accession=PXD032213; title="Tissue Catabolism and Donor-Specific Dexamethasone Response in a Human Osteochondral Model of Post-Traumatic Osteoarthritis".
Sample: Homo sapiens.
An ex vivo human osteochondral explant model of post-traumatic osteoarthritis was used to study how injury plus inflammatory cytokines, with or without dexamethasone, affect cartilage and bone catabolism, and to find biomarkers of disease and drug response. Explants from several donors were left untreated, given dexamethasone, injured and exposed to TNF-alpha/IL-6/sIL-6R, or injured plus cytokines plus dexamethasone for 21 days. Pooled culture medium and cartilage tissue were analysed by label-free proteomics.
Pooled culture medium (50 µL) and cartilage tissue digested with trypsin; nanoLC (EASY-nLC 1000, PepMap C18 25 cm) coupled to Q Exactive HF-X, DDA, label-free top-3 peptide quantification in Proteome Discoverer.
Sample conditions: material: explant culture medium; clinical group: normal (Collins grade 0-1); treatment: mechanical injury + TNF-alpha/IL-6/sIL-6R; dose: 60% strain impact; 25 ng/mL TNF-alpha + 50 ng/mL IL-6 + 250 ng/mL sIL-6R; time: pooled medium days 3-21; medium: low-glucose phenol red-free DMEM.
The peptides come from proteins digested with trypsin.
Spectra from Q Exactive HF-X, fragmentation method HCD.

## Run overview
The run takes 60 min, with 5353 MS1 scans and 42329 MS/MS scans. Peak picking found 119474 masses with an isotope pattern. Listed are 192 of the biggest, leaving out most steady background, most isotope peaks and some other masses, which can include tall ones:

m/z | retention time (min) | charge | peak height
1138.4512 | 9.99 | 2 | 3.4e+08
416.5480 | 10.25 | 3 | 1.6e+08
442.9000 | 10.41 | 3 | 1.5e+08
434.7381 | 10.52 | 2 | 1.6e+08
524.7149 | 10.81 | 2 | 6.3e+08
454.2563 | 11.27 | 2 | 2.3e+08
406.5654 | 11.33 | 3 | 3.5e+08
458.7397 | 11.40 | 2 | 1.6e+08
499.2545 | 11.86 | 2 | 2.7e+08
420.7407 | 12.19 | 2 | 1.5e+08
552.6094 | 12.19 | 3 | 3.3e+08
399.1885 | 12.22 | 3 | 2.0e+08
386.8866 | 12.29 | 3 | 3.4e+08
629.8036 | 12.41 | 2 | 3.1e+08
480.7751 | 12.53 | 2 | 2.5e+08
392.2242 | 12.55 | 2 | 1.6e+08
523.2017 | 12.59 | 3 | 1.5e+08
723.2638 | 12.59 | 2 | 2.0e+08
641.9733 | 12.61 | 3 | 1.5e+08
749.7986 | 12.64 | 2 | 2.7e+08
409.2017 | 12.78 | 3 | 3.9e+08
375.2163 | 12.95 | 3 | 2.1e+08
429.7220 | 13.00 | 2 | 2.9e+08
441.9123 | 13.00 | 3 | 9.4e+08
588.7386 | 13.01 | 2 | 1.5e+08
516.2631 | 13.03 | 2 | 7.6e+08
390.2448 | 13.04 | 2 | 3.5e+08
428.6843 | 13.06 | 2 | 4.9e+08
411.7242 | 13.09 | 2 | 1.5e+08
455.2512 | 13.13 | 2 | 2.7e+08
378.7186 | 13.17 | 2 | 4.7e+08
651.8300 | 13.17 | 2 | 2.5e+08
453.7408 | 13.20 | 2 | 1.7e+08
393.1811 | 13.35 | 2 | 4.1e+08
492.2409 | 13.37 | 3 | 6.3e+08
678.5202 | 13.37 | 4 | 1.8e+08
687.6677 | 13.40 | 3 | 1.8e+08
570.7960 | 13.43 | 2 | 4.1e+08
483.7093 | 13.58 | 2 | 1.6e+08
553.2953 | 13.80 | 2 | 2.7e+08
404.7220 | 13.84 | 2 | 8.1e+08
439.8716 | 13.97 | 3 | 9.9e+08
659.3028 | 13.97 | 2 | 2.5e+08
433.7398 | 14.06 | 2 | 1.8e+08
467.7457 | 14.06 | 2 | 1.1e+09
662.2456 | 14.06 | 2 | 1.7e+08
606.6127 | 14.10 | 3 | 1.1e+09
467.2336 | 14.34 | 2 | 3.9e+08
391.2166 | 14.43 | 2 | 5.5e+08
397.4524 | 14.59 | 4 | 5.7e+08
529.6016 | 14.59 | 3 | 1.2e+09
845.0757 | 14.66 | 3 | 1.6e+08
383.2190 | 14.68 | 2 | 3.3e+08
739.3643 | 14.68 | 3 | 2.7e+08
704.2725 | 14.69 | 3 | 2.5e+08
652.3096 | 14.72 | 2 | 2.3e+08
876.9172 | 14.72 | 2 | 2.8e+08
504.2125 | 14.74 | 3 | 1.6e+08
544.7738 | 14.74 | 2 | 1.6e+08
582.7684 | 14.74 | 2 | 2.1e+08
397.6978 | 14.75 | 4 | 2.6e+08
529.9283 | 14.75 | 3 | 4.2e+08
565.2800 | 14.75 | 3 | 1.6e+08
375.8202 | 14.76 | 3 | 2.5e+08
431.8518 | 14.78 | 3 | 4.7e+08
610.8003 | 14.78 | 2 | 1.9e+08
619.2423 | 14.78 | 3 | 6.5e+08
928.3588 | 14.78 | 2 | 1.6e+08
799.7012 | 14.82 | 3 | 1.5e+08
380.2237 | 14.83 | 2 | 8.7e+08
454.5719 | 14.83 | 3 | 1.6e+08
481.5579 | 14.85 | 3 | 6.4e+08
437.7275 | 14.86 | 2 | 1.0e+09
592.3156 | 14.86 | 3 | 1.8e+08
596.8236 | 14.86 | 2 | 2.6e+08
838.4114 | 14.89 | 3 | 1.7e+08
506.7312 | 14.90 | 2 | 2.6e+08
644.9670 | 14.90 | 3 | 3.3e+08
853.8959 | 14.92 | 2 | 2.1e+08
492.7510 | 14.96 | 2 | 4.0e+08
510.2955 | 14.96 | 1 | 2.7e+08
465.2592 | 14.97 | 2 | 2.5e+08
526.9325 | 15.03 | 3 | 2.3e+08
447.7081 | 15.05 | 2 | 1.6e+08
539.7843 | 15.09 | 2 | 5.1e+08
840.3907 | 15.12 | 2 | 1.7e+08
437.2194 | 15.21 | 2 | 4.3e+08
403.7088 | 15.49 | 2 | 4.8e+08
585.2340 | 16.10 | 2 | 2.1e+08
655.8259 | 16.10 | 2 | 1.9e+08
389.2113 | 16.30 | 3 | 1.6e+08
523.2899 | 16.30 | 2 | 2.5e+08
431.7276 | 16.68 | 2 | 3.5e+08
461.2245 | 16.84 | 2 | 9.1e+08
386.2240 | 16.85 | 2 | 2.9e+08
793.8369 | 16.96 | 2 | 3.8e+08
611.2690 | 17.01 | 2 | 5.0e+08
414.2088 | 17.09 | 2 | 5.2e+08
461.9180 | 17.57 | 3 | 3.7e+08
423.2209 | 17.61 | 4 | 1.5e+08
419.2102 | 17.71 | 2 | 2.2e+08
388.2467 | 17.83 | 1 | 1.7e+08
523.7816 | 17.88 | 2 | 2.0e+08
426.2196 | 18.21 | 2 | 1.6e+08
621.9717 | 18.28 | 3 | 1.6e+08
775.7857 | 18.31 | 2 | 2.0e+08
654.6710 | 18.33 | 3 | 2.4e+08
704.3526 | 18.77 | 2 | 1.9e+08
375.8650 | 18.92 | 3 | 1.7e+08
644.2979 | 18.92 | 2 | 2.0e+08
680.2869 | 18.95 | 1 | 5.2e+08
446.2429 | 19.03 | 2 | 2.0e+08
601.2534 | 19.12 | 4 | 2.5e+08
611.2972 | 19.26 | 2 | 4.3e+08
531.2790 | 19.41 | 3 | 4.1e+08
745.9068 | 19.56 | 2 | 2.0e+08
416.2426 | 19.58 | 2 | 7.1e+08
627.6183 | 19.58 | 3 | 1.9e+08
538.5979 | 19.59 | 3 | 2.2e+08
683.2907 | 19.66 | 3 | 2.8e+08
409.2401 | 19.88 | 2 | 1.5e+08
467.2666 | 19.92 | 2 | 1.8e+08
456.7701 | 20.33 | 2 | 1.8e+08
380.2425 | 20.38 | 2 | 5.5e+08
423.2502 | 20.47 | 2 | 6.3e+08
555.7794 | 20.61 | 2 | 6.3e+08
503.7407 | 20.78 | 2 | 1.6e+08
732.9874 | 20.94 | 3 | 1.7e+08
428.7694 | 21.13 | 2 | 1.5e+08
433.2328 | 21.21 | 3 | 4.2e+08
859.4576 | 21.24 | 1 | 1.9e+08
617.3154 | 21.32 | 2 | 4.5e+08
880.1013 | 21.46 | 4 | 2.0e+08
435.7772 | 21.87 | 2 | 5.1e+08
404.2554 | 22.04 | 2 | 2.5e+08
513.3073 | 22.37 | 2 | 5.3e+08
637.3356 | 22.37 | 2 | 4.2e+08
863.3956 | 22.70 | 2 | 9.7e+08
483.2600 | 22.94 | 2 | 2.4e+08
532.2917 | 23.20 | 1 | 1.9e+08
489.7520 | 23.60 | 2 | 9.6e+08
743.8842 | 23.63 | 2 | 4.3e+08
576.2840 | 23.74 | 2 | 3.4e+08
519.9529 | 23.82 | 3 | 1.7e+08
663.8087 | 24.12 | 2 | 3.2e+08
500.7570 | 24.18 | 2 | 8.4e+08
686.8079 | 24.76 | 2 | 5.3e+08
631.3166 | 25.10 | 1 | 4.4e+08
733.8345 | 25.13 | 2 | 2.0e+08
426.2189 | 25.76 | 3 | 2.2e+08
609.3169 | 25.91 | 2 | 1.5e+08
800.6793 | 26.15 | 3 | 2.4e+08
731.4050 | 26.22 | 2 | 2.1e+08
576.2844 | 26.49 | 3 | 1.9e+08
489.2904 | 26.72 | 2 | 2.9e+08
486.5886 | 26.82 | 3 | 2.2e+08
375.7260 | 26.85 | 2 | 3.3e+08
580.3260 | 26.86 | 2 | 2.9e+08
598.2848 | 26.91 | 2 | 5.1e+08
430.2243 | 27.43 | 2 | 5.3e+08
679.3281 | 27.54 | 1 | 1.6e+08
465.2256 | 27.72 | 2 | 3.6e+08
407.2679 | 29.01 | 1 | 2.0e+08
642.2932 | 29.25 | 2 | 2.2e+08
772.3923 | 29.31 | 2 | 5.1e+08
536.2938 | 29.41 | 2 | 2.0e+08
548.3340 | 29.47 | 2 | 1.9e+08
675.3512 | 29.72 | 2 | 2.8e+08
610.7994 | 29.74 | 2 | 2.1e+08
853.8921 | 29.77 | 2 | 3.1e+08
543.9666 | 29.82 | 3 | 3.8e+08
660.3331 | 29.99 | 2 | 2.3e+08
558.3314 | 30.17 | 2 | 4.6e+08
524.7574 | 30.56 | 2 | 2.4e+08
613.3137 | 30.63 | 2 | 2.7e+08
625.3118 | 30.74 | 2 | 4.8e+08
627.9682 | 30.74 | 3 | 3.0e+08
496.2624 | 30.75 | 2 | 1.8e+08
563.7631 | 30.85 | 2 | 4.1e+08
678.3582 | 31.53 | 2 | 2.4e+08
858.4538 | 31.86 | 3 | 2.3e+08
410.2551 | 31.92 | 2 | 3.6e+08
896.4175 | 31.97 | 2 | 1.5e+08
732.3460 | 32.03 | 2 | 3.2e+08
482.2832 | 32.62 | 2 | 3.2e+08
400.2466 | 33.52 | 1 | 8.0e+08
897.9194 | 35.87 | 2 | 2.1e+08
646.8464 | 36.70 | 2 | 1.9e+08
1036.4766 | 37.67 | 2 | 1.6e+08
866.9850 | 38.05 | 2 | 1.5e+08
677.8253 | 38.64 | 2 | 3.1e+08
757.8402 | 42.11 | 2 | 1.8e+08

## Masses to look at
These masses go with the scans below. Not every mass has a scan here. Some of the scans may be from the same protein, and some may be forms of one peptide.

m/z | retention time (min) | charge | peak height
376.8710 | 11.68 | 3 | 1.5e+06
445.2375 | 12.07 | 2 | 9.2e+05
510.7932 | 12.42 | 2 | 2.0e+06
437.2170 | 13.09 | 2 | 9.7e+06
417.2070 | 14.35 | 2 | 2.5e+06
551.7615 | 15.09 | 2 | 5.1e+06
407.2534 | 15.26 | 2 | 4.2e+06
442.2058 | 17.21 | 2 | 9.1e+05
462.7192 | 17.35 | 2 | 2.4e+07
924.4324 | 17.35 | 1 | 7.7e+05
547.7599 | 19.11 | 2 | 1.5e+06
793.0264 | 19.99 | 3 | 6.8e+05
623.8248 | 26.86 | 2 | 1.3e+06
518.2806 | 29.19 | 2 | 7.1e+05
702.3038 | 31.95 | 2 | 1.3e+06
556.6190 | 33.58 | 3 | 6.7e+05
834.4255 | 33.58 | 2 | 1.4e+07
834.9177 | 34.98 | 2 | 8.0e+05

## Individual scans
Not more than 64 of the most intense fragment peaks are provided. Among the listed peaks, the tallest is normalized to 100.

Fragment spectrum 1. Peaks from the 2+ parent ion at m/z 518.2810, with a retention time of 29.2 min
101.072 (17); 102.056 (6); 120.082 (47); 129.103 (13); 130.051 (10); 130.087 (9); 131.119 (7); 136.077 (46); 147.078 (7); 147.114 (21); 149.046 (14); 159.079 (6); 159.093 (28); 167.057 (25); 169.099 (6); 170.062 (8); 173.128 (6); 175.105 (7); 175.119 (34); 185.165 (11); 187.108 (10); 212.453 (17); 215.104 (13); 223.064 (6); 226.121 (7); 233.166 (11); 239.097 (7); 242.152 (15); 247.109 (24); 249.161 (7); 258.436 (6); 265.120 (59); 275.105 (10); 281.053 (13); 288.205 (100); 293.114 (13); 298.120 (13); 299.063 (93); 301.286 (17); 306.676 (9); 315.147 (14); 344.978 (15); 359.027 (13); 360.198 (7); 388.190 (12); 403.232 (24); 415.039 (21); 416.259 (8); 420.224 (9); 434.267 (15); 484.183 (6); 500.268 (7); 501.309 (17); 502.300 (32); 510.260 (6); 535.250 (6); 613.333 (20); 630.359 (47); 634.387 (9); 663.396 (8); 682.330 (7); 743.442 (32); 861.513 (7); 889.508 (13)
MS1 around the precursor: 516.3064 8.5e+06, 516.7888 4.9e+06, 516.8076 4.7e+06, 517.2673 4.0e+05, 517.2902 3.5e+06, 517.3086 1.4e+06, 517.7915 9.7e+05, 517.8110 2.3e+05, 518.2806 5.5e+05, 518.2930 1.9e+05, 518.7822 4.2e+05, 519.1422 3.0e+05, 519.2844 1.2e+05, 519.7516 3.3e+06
Suggested sequence: EYLQVDLR
Estimated probability: 99%
Other contenders: n/a
From: Neuropilin-2 (NRP2, O60462)
Peaks accounted for: imm Q at 101.072; a1 at 102.056; imm Y at 136.077; y1 at 175.119; a2 at 265.120; b2-H2O at 275.105; y2 at 288.205; b2 at 293.114; y5-H2O++ at 306.676; b3-H2O at 388.190; y3 at 403.232; y4 at 502.300; y5-NH3 at 613.333; y5 at 630.359; y6 at 743.442

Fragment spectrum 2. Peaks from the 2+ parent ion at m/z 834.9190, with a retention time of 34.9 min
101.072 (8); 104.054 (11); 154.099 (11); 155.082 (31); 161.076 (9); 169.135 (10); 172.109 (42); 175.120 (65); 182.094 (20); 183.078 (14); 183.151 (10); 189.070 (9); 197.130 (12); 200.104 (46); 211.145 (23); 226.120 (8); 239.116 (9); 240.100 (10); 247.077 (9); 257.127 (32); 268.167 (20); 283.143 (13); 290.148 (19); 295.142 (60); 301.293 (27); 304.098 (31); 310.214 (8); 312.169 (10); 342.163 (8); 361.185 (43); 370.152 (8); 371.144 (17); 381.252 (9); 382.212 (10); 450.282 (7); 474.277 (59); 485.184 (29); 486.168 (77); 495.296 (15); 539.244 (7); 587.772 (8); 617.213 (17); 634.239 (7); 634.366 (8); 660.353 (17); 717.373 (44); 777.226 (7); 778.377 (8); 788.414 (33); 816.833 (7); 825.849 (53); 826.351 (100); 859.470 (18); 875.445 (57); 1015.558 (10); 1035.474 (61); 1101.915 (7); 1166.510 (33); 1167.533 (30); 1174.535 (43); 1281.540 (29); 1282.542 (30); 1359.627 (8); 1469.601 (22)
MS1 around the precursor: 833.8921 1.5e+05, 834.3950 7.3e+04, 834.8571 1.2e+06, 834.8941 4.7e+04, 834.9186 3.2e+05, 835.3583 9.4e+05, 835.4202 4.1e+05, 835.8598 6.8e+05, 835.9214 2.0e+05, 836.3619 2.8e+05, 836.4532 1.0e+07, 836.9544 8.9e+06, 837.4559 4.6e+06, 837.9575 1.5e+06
Suggested sequence: LPVANPQAC[Carbamidomethyl]EN[Deamidated]WLR
Estimated probability: 50%
Other contenders: LPVANPQ[Deamidated]AC[Carbamidomethyl]ENWLR 45%
From: Complement C1r subcomponent (C1R, P00736)
Fragments explained for the leading candidate: imm Q at 101.072; y1 at 175.120; a2 at 183.151; b2 at 211.145; b3 at 310.214; b4 at 381.252; b5 at 495.296; y8++ at 539.244; y9++ at 587.772; y13++ at 778.377; y9 at 1174.535; y11 at 1359.627

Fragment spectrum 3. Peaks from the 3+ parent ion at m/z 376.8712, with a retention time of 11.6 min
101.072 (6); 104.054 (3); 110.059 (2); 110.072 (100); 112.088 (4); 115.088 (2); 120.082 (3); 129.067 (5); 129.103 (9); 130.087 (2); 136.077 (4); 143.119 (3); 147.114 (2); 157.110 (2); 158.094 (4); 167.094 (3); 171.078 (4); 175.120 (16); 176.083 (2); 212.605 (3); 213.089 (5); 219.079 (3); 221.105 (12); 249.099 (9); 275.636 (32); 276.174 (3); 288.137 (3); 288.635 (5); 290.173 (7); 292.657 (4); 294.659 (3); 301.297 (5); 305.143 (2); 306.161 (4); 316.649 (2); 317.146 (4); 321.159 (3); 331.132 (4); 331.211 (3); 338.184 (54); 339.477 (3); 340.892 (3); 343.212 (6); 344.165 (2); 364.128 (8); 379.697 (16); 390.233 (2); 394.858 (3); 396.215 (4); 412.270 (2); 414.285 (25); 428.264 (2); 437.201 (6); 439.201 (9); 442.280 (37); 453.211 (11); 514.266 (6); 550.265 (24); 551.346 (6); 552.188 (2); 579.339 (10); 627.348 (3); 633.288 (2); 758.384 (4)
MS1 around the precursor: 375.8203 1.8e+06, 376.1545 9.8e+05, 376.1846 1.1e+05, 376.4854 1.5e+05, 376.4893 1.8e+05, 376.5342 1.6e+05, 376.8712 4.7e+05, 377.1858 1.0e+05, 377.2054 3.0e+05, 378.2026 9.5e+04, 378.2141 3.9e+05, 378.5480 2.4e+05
Suggested sequence: RVSVHPDYR
Estimated probability: 99%
Other contenders: n/a
From: Complement C1r subcomponent (C1R, P00736)
Peaks accounted for: imm H at 110.072; imm R-NH3 at 112.088; imm Y at 136.077; y1-H2O at 157.110; y1-NH3 at 158.094; y1 at 175.120; internal-PD at 213.089; y4++ at 275.636; b5++ at 290.173; y2-NH3 at 321.159; y2 at 338.184; b3 at 343.212; y5++ at 344.165; b7++ at 396.215; a4 at 414.285; b4 at 442.280; y3 at 453.211; y4 at 550.265; a5 at 551.346; b5 at 579.339

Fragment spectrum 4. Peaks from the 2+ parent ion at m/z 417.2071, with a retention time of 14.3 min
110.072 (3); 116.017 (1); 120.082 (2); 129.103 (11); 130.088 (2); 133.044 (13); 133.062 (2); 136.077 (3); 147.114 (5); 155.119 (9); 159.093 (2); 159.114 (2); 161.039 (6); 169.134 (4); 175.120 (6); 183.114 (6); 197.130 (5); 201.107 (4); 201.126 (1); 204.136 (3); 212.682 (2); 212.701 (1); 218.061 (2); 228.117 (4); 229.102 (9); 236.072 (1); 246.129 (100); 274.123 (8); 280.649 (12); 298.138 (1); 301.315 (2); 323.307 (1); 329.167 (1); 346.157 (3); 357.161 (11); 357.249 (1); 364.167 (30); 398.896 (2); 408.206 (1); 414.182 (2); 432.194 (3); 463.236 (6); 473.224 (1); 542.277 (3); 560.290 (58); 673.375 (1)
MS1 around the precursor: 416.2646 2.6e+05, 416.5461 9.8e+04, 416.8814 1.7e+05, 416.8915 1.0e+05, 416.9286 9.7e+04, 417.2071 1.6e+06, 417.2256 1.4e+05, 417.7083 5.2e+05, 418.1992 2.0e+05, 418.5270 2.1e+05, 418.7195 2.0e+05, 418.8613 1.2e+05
Suggested sequence: C[Carbamidomethyl]LPVC[Carbamidomethyl]GK
Estimated probability: 99%
Other contenders: n/a
From: Complement C1r subcomponent (C1R, P00736)
Peaks accounted for: y1-H2O at 129.103; y1-NH3 at 130.088; a1 at 133.044; y1 at 147.114; internal-PV-CO at 169.134; internal-PV at 197.130; y2 at 204.136; internal-C[Carbamidomethyl]G at 218.061; a2 at 246.129; b2 at 274.123; y5++ at 280.649; y3-H2O at 346.157; internal-PVC[Carbamidomethyl] at 357.161; y3 at 364.167; internal-PVC[Carbamidomethyl]G at 414.182; y4 at 463.236; y5 at 560.290; y6 at 673.375

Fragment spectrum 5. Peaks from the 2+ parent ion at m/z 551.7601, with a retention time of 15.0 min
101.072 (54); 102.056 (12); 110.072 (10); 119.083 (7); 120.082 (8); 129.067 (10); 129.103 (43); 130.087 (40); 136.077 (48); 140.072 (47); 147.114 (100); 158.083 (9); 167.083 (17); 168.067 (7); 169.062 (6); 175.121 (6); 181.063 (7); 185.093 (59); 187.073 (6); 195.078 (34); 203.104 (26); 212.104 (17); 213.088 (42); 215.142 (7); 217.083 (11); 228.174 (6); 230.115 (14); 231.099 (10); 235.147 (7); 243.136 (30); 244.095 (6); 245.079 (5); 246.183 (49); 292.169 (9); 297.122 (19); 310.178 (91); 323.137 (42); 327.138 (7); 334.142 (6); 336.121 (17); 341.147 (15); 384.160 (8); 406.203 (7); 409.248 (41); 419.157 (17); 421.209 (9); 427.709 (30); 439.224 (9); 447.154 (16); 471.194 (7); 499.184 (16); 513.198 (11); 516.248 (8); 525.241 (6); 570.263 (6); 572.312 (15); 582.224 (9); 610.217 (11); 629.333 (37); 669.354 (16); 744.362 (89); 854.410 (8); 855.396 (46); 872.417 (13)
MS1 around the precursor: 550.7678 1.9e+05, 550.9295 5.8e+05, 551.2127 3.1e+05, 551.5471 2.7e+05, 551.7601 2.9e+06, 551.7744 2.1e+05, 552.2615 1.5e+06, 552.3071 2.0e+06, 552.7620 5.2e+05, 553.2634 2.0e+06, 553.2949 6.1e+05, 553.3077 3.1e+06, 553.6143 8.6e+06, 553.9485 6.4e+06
Suggested sequence: ETQN[Deamidated]GYYVK
Estimated probability: 99%
Other contenders: n/a
From: Neuropilin-2 (NRP2, O60462)
Peaks accounted for: imm Q at 101.072; a1 at 102.056; y1-H2O at 129.103; y1-NH3 at 130.087; imm Y at 136.077; y1 at 147.114; a2 at 203.104; internal-TQ-H2O at 212.104; b2-H2O at 213.088; y2-H2O at 228.174; internal-TQ at 230.115; b2 at 231.099; internal-QN[Deamidated] at 244.095; y2 at 246.183; internal-YY at 327.138; internal-N[Deamidated]GY at 336.121; b3-H2O at 341.147; internal-GYY at 384.160; y3 at 409.248; internal-N[Deamidated]GYY at 499.184; b5-H2O at 513.198; y4 at 572.312; y5 at 629.333; y6 at 744.362; y7-NH3 at 855.396; y7 at 872.417

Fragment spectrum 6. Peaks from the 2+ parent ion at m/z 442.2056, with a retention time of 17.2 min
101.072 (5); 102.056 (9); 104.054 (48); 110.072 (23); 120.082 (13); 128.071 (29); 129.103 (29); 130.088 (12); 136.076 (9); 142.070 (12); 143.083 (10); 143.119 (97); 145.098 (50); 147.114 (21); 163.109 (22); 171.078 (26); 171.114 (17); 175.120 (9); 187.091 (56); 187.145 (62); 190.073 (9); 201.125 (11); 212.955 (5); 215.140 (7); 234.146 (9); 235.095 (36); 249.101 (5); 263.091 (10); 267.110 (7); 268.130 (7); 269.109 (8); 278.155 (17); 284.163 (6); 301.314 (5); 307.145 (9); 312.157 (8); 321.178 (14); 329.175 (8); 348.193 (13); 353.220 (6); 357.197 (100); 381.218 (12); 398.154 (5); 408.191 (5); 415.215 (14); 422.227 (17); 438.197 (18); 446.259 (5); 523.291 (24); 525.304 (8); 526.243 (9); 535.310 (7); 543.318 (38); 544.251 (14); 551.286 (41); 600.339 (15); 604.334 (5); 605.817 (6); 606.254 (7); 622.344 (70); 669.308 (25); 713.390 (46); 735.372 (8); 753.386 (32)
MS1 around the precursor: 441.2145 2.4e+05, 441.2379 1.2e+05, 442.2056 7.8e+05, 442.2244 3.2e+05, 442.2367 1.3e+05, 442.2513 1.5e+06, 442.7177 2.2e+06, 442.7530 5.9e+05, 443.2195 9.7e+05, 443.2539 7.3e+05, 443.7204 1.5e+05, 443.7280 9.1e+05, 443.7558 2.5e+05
Suggested sequence: [Gln->pyro-Glu]-QDIEHMK
Estimated probability: 90%
Other contenders: n/a
From: Collagen alpha-1(XI) chain (COL11A1, P12107)
Peaks accounted for: imm Q at 101.072; imm E at 102.056; imm M at 104.054; imm H at 110.072; y1-H2O at 129.103; y1-NH3 at 130.088; y1 at 147.114; y2 at 278.155; a3 at 312.157; y5++ at 329.175; y3 at 415.215; y4-H2O at 526.243; b5 at 606.254
Looks chimeric with: MMSLTSSK/2 at m/z 442.72, with y2 at 234.146; b2 at 263.091; y3 at 321.178; y4 at 422.227; y5 at 535.310; y6 at 622.344; y7 at 753.386

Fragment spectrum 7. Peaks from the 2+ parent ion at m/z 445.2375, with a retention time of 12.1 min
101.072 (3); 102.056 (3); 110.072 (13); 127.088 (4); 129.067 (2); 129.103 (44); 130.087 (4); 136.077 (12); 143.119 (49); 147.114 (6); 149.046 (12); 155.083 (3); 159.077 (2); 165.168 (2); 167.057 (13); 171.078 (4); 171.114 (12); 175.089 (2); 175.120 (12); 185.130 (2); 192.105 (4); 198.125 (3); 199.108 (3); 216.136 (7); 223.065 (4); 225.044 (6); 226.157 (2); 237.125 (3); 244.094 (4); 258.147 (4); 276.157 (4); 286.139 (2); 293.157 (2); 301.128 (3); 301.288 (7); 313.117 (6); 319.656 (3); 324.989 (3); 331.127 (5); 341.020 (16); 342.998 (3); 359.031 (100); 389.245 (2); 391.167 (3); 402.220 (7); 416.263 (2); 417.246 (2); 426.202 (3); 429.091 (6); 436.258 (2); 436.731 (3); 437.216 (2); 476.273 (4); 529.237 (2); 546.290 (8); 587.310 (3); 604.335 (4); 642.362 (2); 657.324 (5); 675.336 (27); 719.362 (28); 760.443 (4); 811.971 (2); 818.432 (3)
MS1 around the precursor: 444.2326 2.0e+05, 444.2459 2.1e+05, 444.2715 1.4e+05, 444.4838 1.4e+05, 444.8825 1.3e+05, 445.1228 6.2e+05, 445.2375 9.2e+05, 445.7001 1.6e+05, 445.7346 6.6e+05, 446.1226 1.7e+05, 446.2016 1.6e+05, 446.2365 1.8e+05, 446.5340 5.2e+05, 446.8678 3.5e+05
Suggested sequence: AVDQSIEK
Estimated probability: 99%
Other contenders: n/a
From: Lysosome membrane protein 2 (SCARB2, Q14108)
Peaks accounted for: imm Q at 101.072; imm E at 102.056; y1-H2O at 129.103; y1-NH3 at 130.087; a2 at 143.119; y1 at 147.114; b2 at 171.114; a3 at 258.147; y2 at 276.157; b3 at 286.139; internal-DQS-H2O at 313.117; internal-DQS at 331.127; y3 at 389.245; y4 at 476.273; y5-NH3 at 587.310; y5 at 604.335; y6 at 719.362; y7 at 818.432

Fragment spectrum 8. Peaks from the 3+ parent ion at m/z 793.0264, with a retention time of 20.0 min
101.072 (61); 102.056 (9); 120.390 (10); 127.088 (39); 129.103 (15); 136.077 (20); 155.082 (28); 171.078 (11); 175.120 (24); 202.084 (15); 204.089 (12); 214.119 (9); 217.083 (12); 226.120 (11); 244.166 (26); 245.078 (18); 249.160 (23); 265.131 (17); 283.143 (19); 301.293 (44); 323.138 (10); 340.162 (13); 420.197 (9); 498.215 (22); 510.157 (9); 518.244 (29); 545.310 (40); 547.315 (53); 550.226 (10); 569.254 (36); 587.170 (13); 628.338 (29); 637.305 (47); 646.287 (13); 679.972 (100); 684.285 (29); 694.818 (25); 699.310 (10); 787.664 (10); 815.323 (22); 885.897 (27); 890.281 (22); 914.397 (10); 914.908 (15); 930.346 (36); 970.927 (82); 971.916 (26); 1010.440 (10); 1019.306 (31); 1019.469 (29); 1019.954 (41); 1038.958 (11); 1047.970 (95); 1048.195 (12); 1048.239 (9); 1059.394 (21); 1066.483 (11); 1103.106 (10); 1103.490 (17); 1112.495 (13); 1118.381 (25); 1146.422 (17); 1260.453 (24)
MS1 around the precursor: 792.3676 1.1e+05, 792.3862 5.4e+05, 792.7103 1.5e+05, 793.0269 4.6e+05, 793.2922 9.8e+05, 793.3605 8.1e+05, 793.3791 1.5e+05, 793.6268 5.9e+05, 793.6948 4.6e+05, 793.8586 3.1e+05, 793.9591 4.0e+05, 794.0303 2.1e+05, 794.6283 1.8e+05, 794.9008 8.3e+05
Suggested sequence: GPQGPP[Oxidation]GPP[Oxidation]GDDGMRGEDGEIGPR
Estimated probability: 35%
Other contenders: n/a
From: Collagen alpha-1(XI) chain (COL11A1, P12107), if the peptide is right
Peaks accounted for: imm Q at 101.072; imm E at 102.056; a2 at 127.088; b2 at 155.082; y1 at 175.120; b3-H2O at 265.131; b3 at 283.143; b4-NH3 at 323.138; b4 at 340.162; b5-NH3 at 420.197; y6 at 628.338; y12++ at 637.305; y13++ at 694.818; y17++ at 885.897; y18++ at 914.397; y19++ at 970.927; y20-H2O++ at 1010.440; y20++ at 1019.469; y21-H2O++ at 1038.958; y21++ at 1047.970; y22-NH3++ at 1103.490

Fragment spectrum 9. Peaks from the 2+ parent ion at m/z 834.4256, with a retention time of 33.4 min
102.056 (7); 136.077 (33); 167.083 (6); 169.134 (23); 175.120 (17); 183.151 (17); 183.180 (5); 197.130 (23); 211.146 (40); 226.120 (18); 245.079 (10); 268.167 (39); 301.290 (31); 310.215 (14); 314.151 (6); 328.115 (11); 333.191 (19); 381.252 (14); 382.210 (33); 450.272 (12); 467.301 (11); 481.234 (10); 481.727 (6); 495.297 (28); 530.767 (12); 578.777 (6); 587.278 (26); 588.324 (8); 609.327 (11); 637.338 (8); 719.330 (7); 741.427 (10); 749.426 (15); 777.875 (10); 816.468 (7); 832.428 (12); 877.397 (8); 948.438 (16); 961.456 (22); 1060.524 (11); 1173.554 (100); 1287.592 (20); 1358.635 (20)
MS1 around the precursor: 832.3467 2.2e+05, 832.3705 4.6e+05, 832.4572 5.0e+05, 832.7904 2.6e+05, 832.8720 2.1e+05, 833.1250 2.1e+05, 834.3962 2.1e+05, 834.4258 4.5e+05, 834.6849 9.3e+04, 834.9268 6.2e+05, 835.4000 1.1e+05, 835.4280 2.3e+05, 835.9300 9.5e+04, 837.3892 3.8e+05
Suggested sequence: LPVANPQAC[Carbamidomethyl]ENWLR
Estimated probability: 99%
Other contenders: n/a
From: Complement C1r subcomponent (C1R, P00736)
Peaks accounted for: imm E at 102.056; internal-PV-CO at 169.134; y1 at 175.120; a2 at 183.151; internal-PV at 197.130; b2 at 211.146; internal-PQ at 226.120; internal-PVA at 268.167; b3 at 310.215; b4 at 381.252; internal-PVAN at 382.210; a5 at 467.301; b5 at 495.297; y9++ at 587.278; y4 at 588.324; y13++ at 777.875; y6 at 877.397; y7 at 948.438; y9 at 1173.554; y10 at 1287.592; y11 at 1358.635

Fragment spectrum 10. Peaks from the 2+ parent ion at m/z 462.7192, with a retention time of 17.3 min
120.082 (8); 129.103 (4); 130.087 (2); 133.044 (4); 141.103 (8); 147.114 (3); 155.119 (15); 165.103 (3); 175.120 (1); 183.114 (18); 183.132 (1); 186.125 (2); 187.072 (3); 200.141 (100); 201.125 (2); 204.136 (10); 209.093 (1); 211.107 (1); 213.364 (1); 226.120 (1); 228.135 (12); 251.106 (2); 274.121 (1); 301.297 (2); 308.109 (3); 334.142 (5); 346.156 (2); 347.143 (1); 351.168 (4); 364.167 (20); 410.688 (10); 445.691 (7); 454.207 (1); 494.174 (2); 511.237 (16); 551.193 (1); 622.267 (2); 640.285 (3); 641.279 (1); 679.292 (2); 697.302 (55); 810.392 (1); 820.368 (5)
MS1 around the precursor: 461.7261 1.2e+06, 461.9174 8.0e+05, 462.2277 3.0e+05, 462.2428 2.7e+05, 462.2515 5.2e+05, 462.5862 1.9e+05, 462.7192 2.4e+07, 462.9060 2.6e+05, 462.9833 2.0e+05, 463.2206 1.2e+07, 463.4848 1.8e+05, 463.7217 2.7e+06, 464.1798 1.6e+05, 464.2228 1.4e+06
Suggested sequence: NIGEFC[Carbamidomethyl]GK
Estimated probability: 99%
Other contenders: n/a
From: Complement C1r subcomponent (C1R, P00736)
Peaks accounted for: imm F at 120.082; y1-H2O at 129.103; y1-NH3 at 130.087; imm C(cam) at 133.044; y1 at 147.114; y2-H2O at 186.125; internal-GE at 187.072; a2 at 200.141; y2 at 204.136; b2-NH3 at 211.107; b2 at 228.135; internal-FC[Carbamidomethyl] at 308.109; internal-GEF at 334.142; y3-H2O at 346.156; y3-NH3 at 347.143; y3 at 364.167; precursor-NH3++ at 454.207; internal-GEFC[Carbamidomethyl] at 494.174; y4 at 511.237; y5-H2O at 622.267; y5 at 640.285; y6-H2O at 679.292; y6 at 697.302; y7 at 810.392

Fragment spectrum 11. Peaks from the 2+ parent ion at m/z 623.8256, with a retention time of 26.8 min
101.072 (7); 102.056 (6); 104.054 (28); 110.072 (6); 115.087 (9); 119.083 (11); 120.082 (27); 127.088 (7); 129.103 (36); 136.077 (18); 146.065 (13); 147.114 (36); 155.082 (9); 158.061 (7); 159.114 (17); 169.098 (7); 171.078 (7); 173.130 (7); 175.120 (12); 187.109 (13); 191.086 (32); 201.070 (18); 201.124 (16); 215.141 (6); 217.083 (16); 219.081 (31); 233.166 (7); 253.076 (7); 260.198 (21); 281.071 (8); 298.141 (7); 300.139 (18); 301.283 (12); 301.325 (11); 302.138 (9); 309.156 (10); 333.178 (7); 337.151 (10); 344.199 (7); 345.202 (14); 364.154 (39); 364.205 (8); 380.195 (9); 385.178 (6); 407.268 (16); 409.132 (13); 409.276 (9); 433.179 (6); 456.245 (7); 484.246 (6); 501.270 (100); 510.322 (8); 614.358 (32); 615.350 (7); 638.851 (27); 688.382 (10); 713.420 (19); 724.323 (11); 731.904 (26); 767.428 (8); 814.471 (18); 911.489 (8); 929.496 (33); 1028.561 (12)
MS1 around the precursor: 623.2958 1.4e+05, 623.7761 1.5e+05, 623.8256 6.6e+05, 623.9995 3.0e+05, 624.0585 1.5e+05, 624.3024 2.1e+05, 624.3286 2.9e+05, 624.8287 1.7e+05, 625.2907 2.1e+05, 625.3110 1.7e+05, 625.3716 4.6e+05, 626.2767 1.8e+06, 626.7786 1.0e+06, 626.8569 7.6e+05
Suggested sequence: MSVDTVIPAGEK
Estimated probability: 99%
Other contenders: n/a
From: Peptidyl-glycine alpha-amidating monooxygenase (PAM, P19021)
Peaks accounted for: imm E at 102.056; imm M at 104.054; y1-H2O at 129.103; y1 at 147.114; internal-SV-CO at 159.114; internal-PA at 169.098; internal-TV-CO at 173.130; internal-SV at 187.109; a2 at 191.086; b2-H2O at 201.070; internal-TV at 201.124; internal-DT at 217.083; b2 at 219.081; b3-H2O at 300.139; internal-SVD at 302.138; y3 at 333.178; b4 at 433.179; y9-H2O++ at 456.245; y5-NH3 at 484.246; y5 at 501.270; y6 at 614.358; y7 at 713.420; y8 at 814.471; y9-H2O at 911.489; y9 at 929.496; y10 at 1028.561

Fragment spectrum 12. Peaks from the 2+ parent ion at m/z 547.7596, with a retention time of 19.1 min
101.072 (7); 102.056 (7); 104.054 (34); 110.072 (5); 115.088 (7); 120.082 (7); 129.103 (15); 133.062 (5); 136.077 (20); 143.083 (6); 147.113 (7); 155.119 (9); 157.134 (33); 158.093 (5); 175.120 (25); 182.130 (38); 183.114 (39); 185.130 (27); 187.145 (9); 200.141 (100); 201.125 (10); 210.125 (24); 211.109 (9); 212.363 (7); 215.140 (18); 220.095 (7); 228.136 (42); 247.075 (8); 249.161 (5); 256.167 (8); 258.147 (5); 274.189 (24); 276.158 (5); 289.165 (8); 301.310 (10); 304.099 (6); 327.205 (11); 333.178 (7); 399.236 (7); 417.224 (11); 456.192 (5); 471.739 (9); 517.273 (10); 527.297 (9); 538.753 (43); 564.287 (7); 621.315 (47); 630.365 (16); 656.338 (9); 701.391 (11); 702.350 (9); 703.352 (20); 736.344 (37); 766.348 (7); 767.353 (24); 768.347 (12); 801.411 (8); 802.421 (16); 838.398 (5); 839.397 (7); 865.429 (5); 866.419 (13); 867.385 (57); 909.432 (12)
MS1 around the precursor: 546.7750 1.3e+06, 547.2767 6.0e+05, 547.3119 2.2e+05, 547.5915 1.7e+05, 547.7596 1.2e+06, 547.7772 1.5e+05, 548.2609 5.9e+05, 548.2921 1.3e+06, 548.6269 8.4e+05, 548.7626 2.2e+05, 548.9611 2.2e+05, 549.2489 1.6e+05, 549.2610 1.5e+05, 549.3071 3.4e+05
Suggested sequence: QVMN[Deamidated]GFQNR
Estimated probability: 99%
Other contenders: n/a
From: Procathepsin L (CTSL, P07711)
Peaks accounted for: a1 at 101.072; imm M at 104.054; imm F at 120.082; y1-NH3 at 158.093; y1 at 175.120; a2 at 200.141; b2-H2O at 210.125; b2-NH3 at 211.109; b2 at 228.136; internal-MN[Deamidated] at 247.075; y2 at 289.165; internal-MN[Deamidated]G at 304.099; y3 at 417.224; b4-H2O at 456.192; precursor-H2O++ at 538.753; y4 at 564.287; y5 at 621.315; y6 at 736.344; y7 at 867.385

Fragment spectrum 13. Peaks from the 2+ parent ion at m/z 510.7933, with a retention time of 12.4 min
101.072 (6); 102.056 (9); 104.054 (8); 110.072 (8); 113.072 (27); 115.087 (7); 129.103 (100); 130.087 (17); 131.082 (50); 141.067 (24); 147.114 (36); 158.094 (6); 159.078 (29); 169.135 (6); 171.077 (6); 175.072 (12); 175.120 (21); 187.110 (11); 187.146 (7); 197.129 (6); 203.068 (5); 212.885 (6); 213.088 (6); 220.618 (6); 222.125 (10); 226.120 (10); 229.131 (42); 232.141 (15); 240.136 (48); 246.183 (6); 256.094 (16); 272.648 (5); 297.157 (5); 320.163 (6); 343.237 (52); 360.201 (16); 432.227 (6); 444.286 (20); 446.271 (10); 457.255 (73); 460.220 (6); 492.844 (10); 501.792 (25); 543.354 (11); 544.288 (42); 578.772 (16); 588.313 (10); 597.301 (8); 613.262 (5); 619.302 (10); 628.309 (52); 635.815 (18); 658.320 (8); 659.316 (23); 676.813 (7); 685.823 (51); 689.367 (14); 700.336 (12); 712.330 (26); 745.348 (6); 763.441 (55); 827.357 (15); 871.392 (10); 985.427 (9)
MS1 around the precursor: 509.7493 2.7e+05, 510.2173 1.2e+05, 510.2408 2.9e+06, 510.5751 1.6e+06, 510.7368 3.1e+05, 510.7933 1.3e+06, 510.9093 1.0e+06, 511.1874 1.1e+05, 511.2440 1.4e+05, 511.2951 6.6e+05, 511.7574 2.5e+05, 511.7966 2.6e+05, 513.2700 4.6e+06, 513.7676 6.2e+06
Suggested sequence: EKGYVTPVK
Estimated probability: 99%
Other contenders: n/a
From: Procathepsin L (CTSL, P07711) (or a close relative)
Peaks accounted for: a1 at 102.056; y1-H2O at 129.103; y1-NH3 at 130.087; y1 at 147.114; b2-H2O at 240.136; y2 at 246.183; b3-H2O at 297.157; internal-GYV at 320.163; y3 at 343.237; y4 at 444.286; y8++ at 446.271; b4-H2O at 460.220; precursor-H2O++ at 501.792; y5 at 543.354; y7 at 763.441
Looks chimeric with: GTDVREPDDSPQGR/3 at m/z 510.24, with b2 at 159.078; y1 at 175.120; y2 at 232.141; y3 at 360.201; y4 at 457.255; y5 at 544.288; b6 at 658.320; y6 at 659.316; y8 at 871.392; b9 at 985.427

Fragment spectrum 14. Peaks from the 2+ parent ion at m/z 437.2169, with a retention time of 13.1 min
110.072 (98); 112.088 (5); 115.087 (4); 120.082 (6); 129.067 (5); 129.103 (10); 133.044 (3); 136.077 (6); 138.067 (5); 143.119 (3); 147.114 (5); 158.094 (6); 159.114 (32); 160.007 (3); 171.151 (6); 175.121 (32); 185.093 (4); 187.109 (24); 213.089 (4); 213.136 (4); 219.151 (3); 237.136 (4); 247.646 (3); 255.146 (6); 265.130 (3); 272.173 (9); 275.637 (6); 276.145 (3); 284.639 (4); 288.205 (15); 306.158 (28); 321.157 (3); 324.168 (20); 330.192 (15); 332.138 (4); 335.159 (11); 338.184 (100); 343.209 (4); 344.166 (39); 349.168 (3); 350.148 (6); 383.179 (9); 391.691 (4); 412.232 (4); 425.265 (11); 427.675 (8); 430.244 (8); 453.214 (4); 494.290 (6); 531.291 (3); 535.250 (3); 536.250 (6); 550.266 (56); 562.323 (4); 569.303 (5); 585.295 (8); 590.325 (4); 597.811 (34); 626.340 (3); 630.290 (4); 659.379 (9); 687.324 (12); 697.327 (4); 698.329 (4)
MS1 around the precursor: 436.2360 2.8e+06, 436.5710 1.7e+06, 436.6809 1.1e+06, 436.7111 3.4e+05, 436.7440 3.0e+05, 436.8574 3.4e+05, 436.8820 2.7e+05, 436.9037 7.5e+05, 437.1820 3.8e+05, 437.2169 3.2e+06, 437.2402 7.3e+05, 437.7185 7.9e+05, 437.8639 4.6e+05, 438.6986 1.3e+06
Compared with scan 3, the neutral mass is about 255.17 Da lighter. Shared peaks include that scan's y1, y2, y3, y4, y4++ and y5++. Moved by the same mass: scan 3's b4 to 187.109 (b2 here), b5 to 324.168 (b3 here).
Suggested sequence: SVHPDYR
Estimated probability: 98%
Other contenders: n/a
From: Complement C1r subcomponent (C1R, P00736)
Peaks accounted for: imm H at 110.072; imm R-NH3 at 112.088; imm Y at 136.077; y1-NH3 at 158.094; a2 at 159.114; y1 at 175.121; internal-PD-CO at 185.093; b2 at 187.109; internal-PD at 213.089; internal-VH at 237.136; y4++ at 275.637; b3-H2O at 306.158; y2-NH3 at 321.157; b3 at 324.168; y5-H2O++ at 335.159; y2 at 338.184; y5++ at 344.166; internal-HPD at 350.148; y3 at 453.214; b5 at 536.250; y4 at 550.266; y5 at 687.324

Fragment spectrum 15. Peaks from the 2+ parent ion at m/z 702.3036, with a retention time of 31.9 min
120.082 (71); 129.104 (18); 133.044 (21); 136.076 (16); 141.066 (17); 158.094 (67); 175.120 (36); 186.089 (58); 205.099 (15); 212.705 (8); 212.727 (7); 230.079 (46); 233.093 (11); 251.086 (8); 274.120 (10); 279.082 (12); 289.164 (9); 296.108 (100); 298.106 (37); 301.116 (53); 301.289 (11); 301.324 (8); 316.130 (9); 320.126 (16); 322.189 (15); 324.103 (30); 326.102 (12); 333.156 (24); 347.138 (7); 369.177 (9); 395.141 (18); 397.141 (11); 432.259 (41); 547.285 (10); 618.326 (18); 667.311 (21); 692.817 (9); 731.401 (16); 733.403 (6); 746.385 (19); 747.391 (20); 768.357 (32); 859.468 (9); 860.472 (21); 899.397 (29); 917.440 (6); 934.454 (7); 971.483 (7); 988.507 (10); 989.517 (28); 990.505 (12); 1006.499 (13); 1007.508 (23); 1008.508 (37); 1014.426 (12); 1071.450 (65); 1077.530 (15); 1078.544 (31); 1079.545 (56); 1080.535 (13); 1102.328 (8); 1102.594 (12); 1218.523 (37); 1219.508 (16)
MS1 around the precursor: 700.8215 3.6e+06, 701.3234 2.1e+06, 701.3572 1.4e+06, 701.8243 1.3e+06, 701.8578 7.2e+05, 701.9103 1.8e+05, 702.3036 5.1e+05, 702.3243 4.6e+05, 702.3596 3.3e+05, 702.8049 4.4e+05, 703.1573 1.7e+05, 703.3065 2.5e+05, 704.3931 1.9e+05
Suggested sequence: NAFGDMTSEEFR
Estimated probability: 99%
Other contenders: n/a
From: Procathepsin L (CTSL, P07711)
Peaks accounted for: imm F at 120.082; a2 at 158.094; y1 at 175.120; b2 at 186.089; b3-NH3 at 316.130; internal-FGD at 320.126; y2 at 322.189; b3 at 333.156; y5 at 667.311; y6 at 768.357; y7 at 899.397; y8 at 1014.426; y9 at 1071.450; y10 at 1218.523

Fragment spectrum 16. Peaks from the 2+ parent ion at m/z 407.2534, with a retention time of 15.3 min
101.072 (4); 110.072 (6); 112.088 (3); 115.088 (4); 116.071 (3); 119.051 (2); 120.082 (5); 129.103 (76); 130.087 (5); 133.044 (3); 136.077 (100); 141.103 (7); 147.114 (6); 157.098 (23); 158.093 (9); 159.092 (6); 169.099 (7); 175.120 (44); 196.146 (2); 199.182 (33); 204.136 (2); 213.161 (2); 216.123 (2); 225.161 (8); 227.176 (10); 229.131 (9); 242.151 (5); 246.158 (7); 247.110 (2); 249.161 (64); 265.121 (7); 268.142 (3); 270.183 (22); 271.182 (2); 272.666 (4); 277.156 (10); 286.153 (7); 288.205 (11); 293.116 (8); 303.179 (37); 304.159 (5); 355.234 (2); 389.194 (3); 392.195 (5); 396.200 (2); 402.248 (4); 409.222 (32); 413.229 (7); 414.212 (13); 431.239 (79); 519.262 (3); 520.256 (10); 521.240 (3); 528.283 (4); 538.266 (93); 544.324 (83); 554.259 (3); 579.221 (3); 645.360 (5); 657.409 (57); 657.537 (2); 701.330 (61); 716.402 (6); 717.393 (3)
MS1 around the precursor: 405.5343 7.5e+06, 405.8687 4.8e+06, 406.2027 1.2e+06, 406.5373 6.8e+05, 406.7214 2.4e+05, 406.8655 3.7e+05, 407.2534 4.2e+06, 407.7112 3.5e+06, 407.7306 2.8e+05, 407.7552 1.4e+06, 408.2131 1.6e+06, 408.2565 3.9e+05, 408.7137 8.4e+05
Suggested sequence: GVIIQGAR
Estimated probability: 99%
Other contenders: n/a
From: Neuropilin-2 (NRP2, O60462)
Peaks accounted for: imm Q at 101.072; imm R-NH3 at 112.088; a2 at 129.103; b2 at 157.098; y1-NH3 at 158.093; y1 at 175.120; internal-II-CO at 199.182; internal-VI at 213.161; y4++ at 216.123; internal-II at 227.176; y2-NH3 at 229.131; internal-IQ at 242.151; y2 at 246.158; b3 at 270.183; y5++ at 272.666; y3-NH3 at 286.153; y3 at 303.179; internal-IIQ at 355.234; y4-H2O at 413.229; y4-NH3 at 414.212; y4 at 431.239; y5 at 544.324; y6 at 657.409

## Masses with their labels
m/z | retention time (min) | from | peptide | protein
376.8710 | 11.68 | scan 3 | RVSVHPDYR | C1R
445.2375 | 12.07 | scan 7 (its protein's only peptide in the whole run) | AVDQSIEK | SCARB2 (rests on one peptide)
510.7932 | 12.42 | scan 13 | EKGYVTPVK | CTSL (or a close relative)
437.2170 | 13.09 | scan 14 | SVHPDYR | C1R
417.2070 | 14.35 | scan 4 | C[Carbamidomethyl]LPVC[Carbamidomethyl]GK | C1R
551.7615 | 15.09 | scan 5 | ETQN[Deamidated]GYYVK | NRP2
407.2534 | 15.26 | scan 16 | GVIIQGAR | NRP2
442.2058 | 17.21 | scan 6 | [Gln->pyro-Glu]-QDIEHMK | COL11A1
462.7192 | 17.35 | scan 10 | NIGEFC[Carbamidomethyl]GK | C1R
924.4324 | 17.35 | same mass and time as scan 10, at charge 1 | NIGEFC[Carbamidomethyl]GK | C1R
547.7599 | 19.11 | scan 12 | QVMN[Deamidated]GFQNR | CTSL
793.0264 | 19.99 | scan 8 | GPQGPP[Oxidation]GPP[Oxidation]GDDGMRGEDGEIGPR (only a guess) | COL11A1, if the peptide is right
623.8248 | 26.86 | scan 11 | MSVDTVIPAGEK | PAM
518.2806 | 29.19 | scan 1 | EYLQVDLR | NRP2
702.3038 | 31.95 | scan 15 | NAFGDMTSEEFR | CTSL
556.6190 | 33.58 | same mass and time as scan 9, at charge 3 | LPVANPQAC[Carbamidomethyl]ENWLR | C1R
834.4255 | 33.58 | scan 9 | LPVANPQAC[Carbamidomethyl]ENWLR | C1R
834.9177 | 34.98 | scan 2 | LPVANPQAC[Carbamidomethyl]EN[Deamidated]WLR (site uncertain) | C1R

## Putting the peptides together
- Scans 1, 5 and 16: 3 peptides of Neuropilin-2 (NRP2, O60462). These scans cover residues 327-334, 351-359 and 500-507 of its 931 residues.
- Scans 2, 3, 4, 9, 10 and 14: 5 peptides of Complement C1r subcomponent (C1R, P00736). These scans cover residues 263-270, 447-453, 539-547 and 612-625 of its 705 residues.
- Scans 12, 13 and 15: 3 peptides of Procathepsin L (CTSL, P07711). These scans cover residues 78-98 and 122-130 of its 333 residues. 1 of the peptides could also come from a close relative.